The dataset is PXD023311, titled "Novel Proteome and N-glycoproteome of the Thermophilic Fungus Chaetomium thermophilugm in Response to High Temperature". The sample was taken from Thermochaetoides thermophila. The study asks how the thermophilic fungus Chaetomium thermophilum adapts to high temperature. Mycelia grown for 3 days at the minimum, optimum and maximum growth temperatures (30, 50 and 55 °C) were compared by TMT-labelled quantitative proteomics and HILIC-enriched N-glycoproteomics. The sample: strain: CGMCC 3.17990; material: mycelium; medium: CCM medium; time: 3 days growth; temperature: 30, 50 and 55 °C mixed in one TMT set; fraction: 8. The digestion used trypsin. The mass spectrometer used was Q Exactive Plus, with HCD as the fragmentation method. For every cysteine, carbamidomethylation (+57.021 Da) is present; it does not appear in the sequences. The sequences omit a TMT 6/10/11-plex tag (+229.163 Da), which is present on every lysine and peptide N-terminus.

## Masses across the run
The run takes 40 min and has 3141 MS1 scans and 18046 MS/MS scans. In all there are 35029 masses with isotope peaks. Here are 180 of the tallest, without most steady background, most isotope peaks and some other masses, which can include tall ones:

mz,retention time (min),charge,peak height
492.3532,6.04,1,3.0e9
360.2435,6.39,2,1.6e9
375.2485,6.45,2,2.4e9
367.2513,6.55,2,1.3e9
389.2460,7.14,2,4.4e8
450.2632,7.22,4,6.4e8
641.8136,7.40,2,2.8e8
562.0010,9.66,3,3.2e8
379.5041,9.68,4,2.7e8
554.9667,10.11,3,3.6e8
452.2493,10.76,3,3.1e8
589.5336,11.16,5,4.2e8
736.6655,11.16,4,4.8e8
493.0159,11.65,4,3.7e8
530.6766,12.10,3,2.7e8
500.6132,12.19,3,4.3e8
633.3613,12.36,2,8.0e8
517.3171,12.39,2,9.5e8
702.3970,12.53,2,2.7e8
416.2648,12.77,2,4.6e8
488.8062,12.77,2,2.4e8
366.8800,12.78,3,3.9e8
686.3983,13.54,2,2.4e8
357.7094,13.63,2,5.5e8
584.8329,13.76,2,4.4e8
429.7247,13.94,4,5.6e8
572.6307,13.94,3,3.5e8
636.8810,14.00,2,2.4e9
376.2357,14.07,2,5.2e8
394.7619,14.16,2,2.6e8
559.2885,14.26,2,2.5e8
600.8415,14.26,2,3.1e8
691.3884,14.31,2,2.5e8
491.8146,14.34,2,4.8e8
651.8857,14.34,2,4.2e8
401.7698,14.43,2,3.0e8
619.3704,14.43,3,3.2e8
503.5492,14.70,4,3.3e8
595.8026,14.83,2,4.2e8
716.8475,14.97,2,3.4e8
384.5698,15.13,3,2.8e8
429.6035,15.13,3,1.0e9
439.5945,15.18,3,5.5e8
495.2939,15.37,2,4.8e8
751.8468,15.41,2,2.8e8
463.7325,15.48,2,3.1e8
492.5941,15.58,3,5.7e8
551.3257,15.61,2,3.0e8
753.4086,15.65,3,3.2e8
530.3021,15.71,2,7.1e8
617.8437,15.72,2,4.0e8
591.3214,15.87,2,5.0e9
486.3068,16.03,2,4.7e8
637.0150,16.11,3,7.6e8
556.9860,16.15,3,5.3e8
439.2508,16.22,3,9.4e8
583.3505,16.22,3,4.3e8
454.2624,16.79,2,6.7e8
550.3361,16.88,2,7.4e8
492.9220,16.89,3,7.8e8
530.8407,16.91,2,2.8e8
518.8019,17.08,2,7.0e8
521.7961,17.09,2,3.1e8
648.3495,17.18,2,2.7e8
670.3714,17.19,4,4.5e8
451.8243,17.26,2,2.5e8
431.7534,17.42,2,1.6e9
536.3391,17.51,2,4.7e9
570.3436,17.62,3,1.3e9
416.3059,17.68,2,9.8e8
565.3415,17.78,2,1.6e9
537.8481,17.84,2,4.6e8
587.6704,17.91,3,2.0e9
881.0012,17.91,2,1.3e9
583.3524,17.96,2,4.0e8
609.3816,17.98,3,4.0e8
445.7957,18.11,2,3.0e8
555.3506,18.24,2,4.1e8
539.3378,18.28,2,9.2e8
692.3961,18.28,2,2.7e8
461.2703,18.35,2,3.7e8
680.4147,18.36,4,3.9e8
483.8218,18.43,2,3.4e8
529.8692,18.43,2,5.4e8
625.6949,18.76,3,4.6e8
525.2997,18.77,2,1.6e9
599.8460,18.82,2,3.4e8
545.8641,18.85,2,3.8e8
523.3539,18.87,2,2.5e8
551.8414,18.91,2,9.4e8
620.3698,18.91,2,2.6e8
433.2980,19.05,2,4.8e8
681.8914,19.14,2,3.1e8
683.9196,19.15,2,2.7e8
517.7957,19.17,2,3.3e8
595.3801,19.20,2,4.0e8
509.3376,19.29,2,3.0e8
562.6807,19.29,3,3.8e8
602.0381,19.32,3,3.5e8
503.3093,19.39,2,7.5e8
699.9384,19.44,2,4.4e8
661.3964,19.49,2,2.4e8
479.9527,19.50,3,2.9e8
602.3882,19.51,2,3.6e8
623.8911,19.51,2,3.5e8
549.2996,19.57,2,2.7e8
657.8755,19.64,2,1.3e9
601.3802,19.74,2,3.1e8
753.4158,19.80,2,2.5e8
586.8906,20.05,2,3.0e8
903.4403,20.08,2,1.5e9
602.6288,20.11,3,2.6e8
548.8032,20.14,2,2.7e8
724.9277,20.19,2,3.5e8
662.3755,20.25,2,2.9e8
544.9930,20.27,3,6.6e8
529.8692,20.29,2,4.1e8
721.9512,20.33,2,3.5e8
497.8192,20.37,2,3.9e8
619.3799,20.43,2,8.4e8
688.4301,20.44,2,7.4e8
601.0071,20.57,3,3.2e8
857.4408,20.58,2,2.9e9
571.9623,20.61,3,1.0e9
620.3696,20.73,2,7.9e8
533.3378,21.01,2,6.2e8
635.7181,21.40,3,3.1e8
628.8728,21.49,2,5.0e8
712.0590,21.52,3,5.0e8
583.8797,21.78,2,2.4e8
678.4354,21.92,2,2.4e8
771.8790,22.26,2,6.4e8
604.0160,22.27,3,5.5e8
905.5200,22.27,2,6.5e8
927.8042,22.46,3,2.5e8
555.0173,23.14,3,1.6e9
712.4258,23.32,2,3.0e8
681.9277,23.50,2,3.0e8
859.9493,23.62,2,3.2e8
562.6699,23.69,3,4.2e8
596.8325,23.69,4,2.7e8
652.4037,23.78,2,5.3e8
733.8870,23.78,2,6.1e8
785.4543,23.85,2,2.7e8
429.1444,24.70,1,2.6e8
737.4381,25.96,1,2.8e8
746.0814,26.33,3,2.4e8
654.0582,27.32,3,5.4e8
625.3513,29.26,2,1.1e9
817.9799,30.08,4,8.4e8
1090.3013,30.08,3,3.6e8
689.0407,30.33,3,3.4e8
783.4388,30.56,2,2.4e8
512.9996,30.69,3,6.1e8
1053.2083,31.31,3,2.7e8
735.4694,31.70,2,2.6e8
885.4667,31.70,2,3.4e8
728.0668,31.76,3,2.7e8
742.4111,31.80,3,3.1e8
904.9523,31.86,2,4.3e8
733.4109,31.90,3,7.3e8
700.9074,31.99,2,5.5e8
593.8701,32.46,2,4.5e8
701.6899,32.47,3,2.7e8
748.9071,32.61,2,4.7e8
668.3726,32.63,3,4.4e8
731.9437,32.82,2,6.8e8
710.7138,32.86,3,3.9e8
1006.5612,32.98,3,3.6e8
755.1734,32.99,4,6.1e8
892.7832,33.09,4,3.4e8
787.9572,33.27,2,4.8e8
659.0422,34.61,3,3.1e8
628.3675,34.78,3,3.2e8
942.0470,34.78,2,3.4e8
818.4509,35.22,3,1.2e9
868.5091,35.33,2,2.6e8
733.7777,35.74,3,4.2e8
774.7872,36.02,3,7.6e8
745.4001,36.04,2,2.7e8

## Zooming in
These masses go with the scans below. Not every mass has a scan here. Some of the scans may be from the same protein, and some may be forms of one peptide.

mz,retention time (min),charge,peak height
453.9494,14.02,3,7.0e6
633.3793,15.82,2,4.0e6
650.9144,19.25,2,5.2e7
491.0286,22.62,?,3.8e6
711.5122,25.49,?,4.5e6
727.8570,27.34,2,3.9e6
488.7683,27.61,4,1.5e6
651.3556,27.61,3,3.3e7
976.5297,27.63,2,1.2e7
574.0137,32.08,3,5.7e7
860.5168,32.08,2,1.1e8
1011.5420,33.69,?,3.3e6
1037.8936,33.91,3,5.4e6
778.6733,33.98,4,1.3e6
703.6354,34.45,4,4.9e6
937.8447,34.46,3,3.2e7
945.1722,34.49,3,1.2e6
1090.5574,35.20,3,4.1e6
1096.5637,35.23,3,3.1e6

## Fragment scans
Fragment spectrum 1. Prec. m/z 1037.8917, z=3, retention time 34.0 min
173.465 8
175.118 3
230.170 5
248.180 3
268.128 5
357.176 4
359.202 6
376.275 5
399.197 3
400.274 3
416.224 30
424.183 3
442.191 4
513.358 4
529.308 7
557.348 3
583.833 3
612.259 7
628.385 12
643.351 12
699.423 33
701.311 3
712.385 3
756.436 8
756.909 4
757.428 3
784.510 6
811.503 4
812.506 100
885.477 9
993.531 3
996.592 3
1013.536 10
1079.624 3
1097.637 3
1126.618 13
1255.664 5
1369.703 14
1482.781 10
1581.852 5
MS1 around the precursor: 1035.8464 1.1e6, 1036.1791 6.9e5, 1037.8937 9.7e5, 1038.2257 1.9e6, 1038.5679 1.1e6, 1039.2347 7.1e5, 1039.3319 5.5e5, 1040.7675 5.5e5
Identified fragments:
175.118  y(1)+
359.202  y(3)+
416.224  y(4)+
529.308  y(5)+
643.351  y(6)+
756.436  y(7)+
885.477  y(8)+
1013.536  y(9)+
1126.618  y(10)+
1255.664  y(11)+
1369.703  y(12)+
1482.781  y(13)+
1581.852  y(14)+
400.274  b(2)+
513.358  b(3)+
628.385  b(4)+
699.423  b(5)+
812.506  b(6)+
996.592  b(8)+
1097.637  b(9)+
399.197  y(4)-NH3+
1079.624  b(9)-H2O+
784.510  a(6)+
357.176  internal LNE
230.170  intact tag
Possible sequences:
  AVIDAIPSTSSSTAVLNELQELNIGPSR (confidence 0.99)

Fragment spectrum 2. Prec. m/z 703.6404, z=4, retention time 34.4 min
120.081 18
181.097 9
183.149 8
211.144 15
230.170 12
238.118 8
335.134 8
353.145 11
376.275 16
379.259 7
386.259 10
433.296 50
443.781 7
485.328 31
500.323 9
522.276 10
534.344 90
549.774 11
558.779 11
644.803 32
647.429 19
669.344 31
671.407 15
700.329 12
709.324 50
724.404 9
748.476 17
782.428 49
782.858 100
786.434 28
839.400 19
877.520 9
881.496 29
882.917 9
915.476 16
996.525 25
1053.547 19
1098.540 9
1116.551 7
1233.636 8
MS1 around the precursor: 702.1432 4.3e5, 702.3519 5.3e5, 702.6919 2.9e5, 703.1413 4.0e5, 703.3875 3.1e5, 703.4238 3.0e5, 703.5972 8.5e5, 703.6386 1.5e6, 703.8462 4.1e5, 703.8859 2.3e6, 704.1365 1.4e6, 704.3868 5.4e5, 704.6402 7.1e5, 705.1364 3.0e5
Identified fragments:
376.275  y(1)+
433.296  y(2)+
534.344  y(3)+
647.429  y(4)+
748.476  y(5)+
877.520  y(6)+
724.404  y(11)++
522.276  b(2)+
669.344  b(3)+
782.428  b(4)+
881.496  b(5)+
996.525  b(6)+
1053.547  b(7)+
1233.636  b(9)-H2O+
183.149  internal IP-CO
211.144  internal IP
700.329  internal PLMTQE
120.081  Imm-F
230.170  intact tag
Possible sequences:
  YEFLVDGPTIPLMTQETITGK (confidence 0.90)

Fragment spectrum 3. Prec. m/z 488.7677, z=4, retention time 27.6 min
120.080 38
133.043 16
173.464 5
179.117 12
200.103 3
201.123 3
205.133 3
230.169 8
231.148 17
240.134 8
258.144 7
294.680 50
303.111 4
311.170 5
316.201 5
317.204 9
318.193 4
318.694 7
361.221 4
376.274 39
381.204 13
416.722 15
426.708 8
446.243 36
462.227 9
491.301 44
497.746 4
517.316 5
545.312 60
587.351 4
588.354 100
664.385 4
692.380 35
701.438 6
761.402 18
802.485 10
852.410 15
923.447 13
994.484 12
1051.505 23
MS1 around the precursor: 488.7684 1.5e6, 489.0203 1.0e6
Identified fragments:
376.274  y(1)+
491.301  y(2)+
588.354  y(3)+
294.680  y(3)++
701.438  y(4)+
802.485  y(5)+
446.243  b(2)+
545.312  b(3)+
692.380  b(4)+
852.410  b(5)+
923.447  b(6)+
994.484  b(7)+
1051.505  b(8)+
517.316  a(3)+
664.385  a(4)+
200.103  internal AAG
201.123  internal VT
240.134  internal GVT-H2O
258.144  internal GVT
303.111  internal CAA
120.080  Imm-F
133.043  Imm-C(cam)
230.169  intact tag
Possible sequences:
  TDVFCAAGVTLPDK (confidence 0.99)

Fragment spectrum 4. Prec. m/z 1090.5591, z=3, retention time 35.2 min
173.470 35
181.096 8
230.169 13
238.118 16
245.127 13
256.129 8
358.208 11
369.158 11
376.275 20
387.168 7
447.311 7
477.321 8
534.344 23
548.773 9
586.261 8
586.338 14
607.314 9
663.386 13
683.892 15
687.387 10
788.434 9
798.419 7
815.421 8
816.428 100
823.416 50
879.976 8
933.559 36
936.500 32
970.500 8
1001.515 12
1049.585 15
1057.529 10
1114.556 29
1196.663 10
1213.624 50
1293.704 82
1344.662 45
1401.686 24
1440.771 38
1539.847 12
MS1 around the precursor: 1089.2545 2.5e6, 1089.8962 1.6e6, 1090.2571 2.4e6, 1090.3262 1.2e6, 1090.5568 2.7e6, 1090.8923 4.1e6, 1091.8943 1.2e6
Identified fragments:
376.275  y(1)+
477.321  y(2)+
534.344  y(3)+
663.386  y(4)+
823.416  y(5)+
936.500  y(6)+
1049.585  y(7)+
1196.663  y(8)+
1293.704  y(9)+
1440.771  y(10)+
1539.847  y(11)+
586.338  b(3)+
687.387  b(4)+
816.428  b(5)+
970.500  b(7)+
1057.529  b(8)+
1114.556  b(9)+
1213.624  b(10)+
1344.662  b(11)+
1401.686  b(12)+
798.419  b(5)-H2O+
788.434  a(5)+
238.118  internal GPT-H2O
245.127  internal FP
256.129  internal GPT
387.168  internal MGPT
230.169  intact tag
Possible sequences:
  QVETEPGSGVMGPTMVFPFLICEGTK (confidence 0.99)

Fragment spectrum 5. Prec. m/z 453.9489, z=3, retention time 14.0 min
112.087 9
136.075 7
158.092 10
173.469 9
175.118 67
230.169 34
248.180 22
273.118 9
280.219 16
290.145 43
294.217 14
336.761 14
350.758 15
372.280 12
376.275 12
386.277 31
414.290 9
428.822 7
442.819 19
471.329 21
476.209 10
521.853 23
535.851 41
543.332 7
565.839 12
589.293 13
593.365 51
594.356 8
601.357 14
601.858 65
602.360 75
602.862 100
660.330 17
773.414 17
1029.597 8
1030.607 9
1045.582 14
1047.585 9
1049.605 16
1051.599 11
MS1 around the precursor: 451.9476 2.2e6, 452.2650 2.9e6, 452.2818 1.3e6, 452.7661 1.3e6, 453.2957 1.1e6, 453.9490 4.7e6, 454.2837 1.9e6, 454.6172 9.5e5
Identified fragments:
175.118  y(1)+
290.145  y(2)+
476.209  y(4)+
589.293  y(5)+
660.330  y(6)+
773.414  y(7)+
294.217  b(1)++
350.758  b(2)++
386.277  b(3)++
442.819  b(4)++
471.329  b(5)++
535.851  b(6)++
593.365  b(7)++
158.092  y(1)-NH3+
273.118  y(2)-NH3+
112.087  Imm-R-NH3
230.169  intact tag
Possible sequences:
  KLALGEDR (confidence 0.99)

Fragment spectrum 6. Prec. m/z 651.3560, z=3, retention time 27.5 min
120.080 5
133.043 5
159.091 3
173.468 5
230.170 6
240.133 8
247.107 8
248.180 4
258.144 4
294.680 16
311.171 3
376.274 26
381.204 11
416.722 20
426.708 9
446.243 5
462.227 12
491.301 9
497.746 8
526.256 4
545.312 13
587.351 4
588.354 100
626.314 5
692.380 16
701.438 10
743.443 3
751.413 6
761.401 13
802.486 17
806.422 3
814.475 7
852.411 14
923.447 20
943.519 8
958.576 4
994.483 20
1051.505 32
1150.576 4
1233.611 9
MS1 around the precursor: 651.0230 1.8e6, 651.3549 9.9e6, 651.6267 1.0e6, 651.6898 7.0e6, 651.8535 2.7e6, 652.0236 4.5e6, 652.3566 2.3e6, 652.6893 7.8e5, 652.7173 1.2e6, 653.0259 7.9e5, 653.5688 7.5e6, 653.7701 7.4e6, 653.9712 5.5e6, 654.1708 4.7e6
The same neutral mass as scan 3, in a different charge state and at about the same time. Shared peaks include scan 3's b(7)+, b(8)+, y(1)+, y(2)+, y(3)+, y(3)++, y(4)+ and y(5)+.
Identified fragments:
376.274  y(1)+
491.301  y(2)+
588.354  y(3)+
294.680  y(3)++
701.438  y(4)+
802.486  y(5)+
958.576  y(7)+
446.243  b(2)+
545.312  b(3)+
692.380  b(4)+
852.411  b(5)+
923.447  b(6)+
994.483  b(7)+
1051.505  b(8)+
1150.576  b(9)+
1233.611  b(10)-H2O+
240.133  internal GVT-H2O
258.144  internal GVT
120.080  Imm-F
133.043  Imm-C(cam)
230.170  intact tag
Possible sequences:
  TDVFCAAGVTLPDK (confidence 0.99)

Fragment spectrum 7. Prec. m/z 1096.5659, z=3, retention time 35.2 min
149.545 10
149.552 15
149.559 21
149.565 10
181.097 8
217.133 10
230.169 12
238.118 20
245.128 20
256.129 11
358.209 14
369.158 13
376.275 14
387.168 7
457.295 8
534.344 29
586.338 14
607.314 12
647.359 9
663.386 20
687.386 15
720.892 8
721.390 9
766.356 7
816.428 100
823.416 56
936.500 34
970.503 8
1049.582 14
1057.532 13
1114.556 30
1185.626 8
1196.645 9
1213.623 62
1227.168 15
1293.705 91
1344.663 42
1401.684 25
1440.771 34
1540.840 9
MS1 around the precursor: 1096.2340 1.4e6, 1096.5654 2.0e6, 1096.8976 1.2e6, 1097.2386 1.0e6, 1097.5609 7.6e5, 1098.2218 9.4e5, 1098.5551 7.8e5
Identified fragments:
376.275  y(1)+
534.344  y(3)+
663.386  y(4)+
823.416  y(5)+
936.500  y(6)+
1049.582  y(7)+
1196.645  y(8)+
1293.705  y(9)+
647.359  y(9)++
1440.771  y(10)+
720.892  y(10)++
457.295  b(2)+
586.338  b(3)+
687.386  b(4)+
816.428  b(5)+
970.503  b(7)+
1057.532  b(8)+
1114.556  b(9)+
1213.623  b(10)+
1344.663  b(11)+
1401.684  b(12)+
1185.626  a(10)+
217.133  internal FP-CO
238.118  internal GPT-H2O
245.128  internal FP
256.129  internal GPT
358.209  internal PFL
387.168  internal MGPT
230.169  intact tag
721.390  y(10)++ iso1
Possible sequences:
  QVETEPGSGVMGPTM(ox)VFPFLICEGTK selected as M+2 (confidence 0.90)

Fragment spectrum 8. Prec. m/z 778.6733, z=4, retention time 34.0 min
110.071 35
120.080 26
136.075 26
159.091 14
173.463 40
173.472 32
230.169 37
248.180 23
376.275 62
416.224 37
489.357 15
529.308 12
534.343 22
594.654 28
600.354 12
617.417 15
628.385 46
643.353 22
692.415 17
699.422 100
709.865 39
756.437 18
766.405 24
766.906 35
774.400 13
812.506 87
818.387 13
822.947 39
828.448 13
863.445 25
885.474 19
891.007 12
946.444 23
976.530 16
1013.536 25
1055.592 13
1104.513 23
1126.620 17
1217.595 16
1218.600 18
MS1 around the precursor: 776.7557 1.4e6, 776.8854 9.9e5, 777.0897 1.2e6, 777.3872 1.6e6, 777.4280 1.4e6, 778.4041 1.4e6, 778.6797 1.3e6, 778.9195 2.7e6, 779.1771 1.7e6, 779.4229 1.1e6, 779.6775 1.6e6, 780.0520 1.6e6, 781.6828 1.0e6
Same neutral mass as scan 1, in a different charge state and at about the same time. The peaks in common include scan 1's b(6)+, y(4)+, y(5)+, y(6)+, y(7)+, y(8)+, y(9)+ and y(10)+.
Identified fragments:
416.224  y(4)+
529.308  y(5)+
643.353  y(6)+
756.437  y(7)+
885.474  y(8)+
1013.536  y(9)+
1126.620  y(10)+
628.385  b(4)+
699.422  b(5)+
812.506  b(6)+
230.169  intact tag
Possible sequences:
  AVIDAIPSTSSSTAVLNELQELNIGPSR (confidence 0.90)

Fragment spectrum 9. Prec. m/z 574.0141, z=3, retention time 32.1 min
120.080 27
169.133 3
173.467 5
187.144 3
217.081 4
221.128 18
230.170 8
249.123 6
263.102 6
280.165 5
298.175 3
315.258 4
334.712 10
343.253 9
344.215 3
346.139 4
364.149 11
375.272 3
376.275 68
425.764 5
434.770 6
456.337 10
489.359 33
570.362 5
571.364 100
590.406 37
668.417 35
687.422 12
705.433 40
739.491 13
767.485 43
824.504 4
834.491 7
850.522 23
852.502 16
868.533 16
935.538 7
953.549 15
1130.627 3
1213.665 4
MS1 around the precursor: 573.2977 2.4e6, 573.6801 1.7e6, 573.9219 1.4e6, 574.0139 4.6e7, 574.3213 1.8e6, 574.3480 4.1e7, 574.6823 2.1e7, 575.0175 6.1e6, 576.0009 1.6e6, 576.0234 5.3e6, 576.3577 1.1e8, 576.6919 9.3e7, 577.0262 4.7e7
Identified fragments:
376.275  y(1)+
489.359  y(2)+
590.406  y(3)+
705.433  y(4)+
852.502  y(5)+
953.549  y(6)+
343.253  b(1)+
456.337  b(2)+
571.364  b(3)+
668.417  b(4)+
767.485  b(5)+
868.533  b(6)+
1130.627  b(8)+
687.422  y(4)-H2O+
344.215  y(4)-H2O++
834.491  y(5)-H2O+
935.538  y(6)-H2O+
850.522  b(6)-H2O+
1213.665  b(9)-H2O+
315.258  a(1)+
739.491  a(5)+
217.081  internal DT
221.128  internal TF-CO
249.123  internal TF
263.102  internal FD
280.165  internal PVT-H2O
298.175  internal PVT
346.139  internal TFD-H2O
364.149  internal TFD
120.080  Imm-F
230.170  intact tag
Possible sequences:
  ILDPVTFDTIK (confidence 0.99)

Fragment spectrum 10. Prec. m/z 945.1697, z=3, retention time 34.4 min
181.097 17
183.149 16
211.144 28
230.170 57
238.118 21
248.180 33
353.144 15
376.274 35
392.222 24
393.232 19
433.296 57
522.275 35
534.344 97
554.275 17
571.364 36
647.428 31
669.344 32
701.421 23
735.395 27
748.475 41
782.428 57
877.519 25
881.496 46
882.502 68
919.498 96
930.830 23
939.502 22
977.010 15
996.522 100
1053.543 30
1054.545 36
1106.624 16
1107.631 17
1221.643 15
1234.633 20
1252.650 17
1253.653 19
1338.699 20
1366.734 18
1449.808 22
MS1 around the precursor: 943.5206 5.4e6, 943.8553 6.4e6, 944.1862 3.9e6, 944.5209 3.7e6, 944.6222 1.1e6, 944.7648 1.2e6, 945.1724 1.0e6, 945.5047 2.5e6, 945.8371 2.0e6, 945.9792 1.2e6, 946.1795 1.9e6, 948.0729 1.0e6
Identified fragments: no ion series assigned
Possible sequences: unassigned

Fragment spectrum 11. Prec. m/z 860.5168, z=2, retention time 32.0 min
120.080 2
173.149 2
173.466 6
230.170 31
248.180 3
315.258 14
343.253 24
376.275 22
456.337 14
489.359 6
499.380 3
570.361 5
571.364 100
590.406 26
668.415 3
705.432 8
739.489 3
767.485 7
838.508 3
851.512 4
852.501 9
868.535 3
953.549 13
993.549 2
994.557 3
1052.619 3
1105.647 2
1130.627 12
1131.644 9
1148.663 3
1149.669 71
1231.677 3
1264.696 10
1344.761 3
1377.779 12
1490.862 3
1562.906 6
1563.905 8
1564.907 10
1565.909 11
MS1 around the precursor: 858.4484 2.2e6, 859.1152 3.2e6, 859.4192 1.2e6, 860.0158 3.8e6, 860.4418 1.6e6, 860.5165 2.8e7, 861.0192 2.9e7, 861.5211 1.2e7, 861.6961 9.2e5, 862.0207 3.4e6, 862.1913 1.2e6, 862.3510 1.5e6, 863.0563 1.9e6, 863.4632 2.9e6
The same neutral mass as scan 9, at another charge and at about the same time. Shared peaks include that scan's b(6)+, b(8)+, y(1)+, y(2)+, y(3)+, y(4)+, y(5)+ and y(6)+.
Identified fragments:
376.275  y(1)+
489.359  y(2)+
590.406  y(3)+
705.432  y(4)+
852.501  y(5)+
953.549  y(6)+
1052.619  y(7)+
1149.669  y(8)+
1264.696  y(9)+
1377.779  y(10)+
343.253  b(1)+
456.337  b(2)+
571.364  b(3)+
668.415  b(4)+
767.485  b(5)+
868.535  b(6)+
1130.627  b(8)+
1231.677  b(9)+
1344.761  b(10)+
315.258  a(1)+
739.489  a(5)+
851.512  precursor-H2O++
120.080  Imm-F
230.170  intact tag
Possible sequences:
  ILDPVTFDTIK (confidence 0.99)

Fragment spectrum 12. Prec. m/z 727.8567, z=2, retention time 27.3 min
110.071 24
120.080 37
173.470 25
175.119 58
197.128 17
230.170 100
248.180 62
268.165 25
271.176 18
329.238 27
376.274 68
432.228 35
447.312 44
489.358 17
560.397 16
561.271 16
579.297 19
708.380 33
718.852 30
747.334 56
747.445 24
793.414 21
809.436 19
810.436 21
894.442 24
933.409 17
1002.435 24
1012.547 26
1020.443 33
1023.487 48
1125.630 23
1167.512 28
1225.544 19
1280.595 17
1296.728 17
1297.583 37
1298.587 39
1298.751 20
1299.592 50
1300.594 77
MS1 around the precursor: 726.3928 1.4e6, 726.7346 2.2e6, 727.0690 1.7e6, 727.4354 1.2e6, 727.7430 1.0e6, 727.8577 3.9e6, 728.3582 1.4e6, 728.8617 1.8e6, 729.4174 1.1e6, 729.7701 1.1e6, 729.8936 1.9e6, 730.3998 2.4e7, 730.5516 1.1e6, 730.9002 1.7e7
Identified fragments:
175.119  y(1)+
708.380  y(5)+
894.442  y(7)+
1023.487  y(8)+
432.228  b(2)+
561.271  b(3)+
747.334  b(5)+
933.409  b(6)+
1020.443  b(7)+
1167.512  b(8)+
1280.595  b(9)+
271.176  y(2)-NH3+
1002.435  b(7)-H2O+
718.852  precursor-H2O++
120.080  Imm-F
230.170  intact tag
Possible sequences:
  SDEGEWSFLR (confidence 0.99)

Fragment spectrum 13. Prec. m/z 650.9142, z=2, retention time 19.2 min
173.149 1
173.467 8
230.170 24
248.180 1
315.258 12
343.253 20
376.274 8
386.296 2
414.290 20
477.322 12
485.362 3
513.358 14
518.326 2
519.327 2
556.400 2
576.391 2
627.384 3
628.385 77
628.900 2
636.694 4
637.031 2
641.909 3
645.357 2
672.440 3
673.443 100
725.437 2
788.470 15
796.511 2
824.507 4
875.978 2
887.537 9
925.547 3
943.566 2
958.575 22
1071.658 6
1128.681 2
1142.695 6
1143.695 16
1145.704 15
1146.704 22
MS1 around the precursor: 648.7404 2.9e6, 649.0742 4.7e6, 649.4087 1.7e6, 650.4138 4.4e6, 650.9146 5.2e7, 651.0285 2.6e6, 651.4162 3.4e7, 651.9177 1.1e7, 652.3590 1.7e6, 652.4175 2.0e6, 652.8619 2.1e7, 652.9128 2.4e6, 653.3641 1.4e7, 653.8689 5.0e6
Identified fragments:
376.274  y(1)+
477.322  y(2)+
576.391  y(3)+
673.443  y(4)+
788.470  y(5)+
887.537  y(6)+
958.575  y(7)+
343.253  b(1)+
414.290  b(2)+
513.358  b(3)+
628.385  b(4)+
725.437  b(5)+
824.507  b(6)+
925.547  b(7)+
315.258  a(1)+
386.296  a(2)+
485.362  a(3)+
796.511  a(6)+
641.909  precursor-H2O++
230.170  intact tag
Possible sequences:
  IAVDPVTK (confidence 0.99)

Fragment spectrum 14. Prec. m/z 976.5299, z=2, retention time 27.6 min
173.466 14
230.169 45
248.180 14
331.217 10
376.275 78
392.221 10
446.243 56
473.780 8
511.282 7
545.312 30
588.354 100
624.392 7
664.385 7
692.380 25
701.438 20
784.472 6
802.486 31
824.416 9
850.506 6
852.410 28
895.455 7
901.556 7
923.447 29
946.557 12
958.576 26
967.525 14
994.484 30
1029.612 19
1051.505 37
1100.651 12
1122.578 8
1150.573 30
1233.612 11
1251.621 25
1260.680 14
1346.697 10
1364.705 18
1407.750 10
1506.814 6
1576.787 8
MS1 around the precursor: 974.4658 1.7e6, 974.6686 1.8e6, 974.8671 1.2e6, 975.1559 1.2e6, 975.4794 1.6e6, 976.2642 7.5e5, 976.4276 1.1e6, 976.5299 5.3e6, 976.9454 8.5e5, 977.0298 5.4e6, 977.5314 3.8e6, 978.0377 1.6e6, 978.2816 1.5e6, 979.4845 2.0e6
Same neutral mass as scan 6, at another charge and at about the same time. Recurring here: that scan's b(7)+, b(8)+, b(9)+, y(1)+, y(3)+, y(4)+, y(5)+ and y(7)+.
Identified fragments:
376.275  y(1)+
588.354  y(3)+
701.438  y(4)+
802.486  y(5)+
901.556  y(6)+
958.576  y(7)+
1029.612  y(8)+
1100.651  y(9)+
1260.680  y(10)+
1407.750  y(11)+
1506.814  y(12)+
331.217  b(1)+
446.243  b(2)+
545.312  b(3)+
692.380  b(4)+
852.410  b(5)+
923.447  b(6)+
994.484  b(7)+
1051.505  b(8)+
1150.573  b(9)+
1251.621  b(10)+
1364.705  b(11)+
1576.787  b(13)+
784.472  y(5)-H2O+
1233.612  b(10)-H2O+
1346.697  b(11)-H2O+
664.385  a(4)+
824.416  a(5)+
895.455  a(6)+
1122.578  a(9)+
967.525  precursor-H2O++
230.169  intact tag
Possible sequences:
  TDVFCAAGVTLPDK (confidence 0.99)

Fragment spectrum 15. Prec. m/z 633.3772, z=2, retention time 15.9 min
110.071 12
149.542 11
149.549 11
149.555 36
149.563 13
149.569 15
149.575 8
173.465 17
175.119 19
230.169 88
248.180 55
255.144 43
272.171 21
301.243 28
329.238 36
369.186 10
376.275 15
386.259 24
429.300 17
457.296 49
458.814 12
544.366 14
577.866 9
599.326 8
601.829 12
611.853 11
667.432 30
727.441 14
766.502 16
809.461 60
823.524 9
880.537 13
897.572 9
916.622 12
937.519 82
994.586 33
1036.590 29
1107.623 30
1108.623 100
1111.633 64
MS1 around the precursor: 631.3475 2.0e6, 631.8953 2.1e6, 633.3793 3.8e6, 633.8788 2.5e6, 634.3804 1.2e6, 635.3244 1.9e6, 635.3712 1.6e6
Identified fragments:
175.119  y(1)+
272.171  y(2)+
599.326  y(6)+
809.461  y(8)+
937.519  y(10)+
329.238  b(1)+
386.259  b(2)+
457.296  b(3)+
667.432  b(5)+
766.502  b(6)+
823.524  b(7)+
880.537  b(8)+
994.586  b(9)+
255.144  y(2)-NH3+
369.186  y(3)-NH3+
301.243  a(1)+
429.300  a(3)+
230.169  intact tag
Possible sequences:
  VGAPLVGGNPR (confidence 0.99)

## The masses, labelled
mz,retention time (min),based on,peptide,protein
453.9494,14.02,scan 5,KLALGEDR,Mitochondrial exoribonuclease II-like protein (G0SEU5)
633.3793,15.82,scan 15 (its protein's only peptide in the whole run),VGAPLVGGNPR,ribose-phosphate diphosphokinase (G0SGH0) (rests on one peptide)
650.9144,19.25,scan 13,IAVDPVTK,S-adenosyl-L-methionine-dependent methyltransferase (G0S7Y2)
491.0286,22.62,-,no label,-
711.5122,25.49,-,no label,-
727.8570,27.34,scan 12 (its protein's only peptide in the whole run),SDEGEWSFLR,FACT complex subunit (G0SDN1) (rests on one peptide)
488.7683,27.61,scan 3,TDVFCAAGVTLPDK,Glyoxal oxidase-like protein (G0SBL0)
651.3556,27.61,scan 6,TDVFCAAGVTLPDK,Glyoxal oxidase-like protein (G0SBL0)
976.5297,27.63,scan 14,TDVFCAAGVTLPDK,Glyoxal oxidase-like protein (G0SBL0)
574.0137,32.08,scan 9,ILDPVTFDTIK,Glyoxal oxidase-like protein (G0SBL0)
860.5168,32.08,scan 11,ILDPVTFDTIK,Glyoxal oxidase-like protein (G0SBL0)
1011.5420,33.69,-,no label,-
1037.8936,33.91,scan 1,AVIDAIPSTSSSTAVLNELQELNIGPSR,Mitochondrial exoribonuclease II-like protein (G0SEU5)
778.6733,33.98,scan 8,AVIDAIPSTSSSTAVLNELQELNIGPSR,Mitochondrial exoribonuclease II-like protein (G0SEU5)
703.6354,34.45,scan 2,YEFLVDGPTIPLMTQETITGK,Glyoxal oxidase-like protein (G0SBL0)
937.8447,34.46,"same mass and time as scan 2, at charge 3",YEFLVDGPTIPLMTQETITGK,Glyoxal oxidase-like protein (G0SBL0)
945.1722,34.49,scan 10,no label,-
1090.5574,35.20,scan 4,QVETEPGSGVMGPTMVFPFLICEGTK,S-adenosyl-L-methionine-dependent methyltransferase (G0S7Y2)
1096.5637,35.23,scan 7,QVETEPGSGVMGPTM(ox)VFPFLICEGTK selected as M+2,S-adenosyl-L-methionine-dependent methyltransferase (G0S7Y2)

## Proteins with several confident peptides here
- Scans 1, 5 and 8: 2 peptides of Mitochondrial exoribonuclease II-like protein (CTHT_0059740, G0SEU5, Chaetomium thermophilum). These scans cover residues 263-290 and 572-579 of its 1126 residues.
- Scans 2, 3, 6, 9, 11 and 14: 3 peptides of Glyoxal oxidase-like protein (CTHT_0053960, G0SBL0, Chaetomium thermophilum). These scans cover residues 611-631, 665-678 and 802-812 of its 1111 residues.
- Scans 4, 7 and 13: 2 peptides of S-adenosyl-L-methionine-dependent methyltransferase (CTHT_0037410, G0S7Y2, Chaetomium thermophilum). These scans cover residues 111-118 and 215-240 of its 241 residues.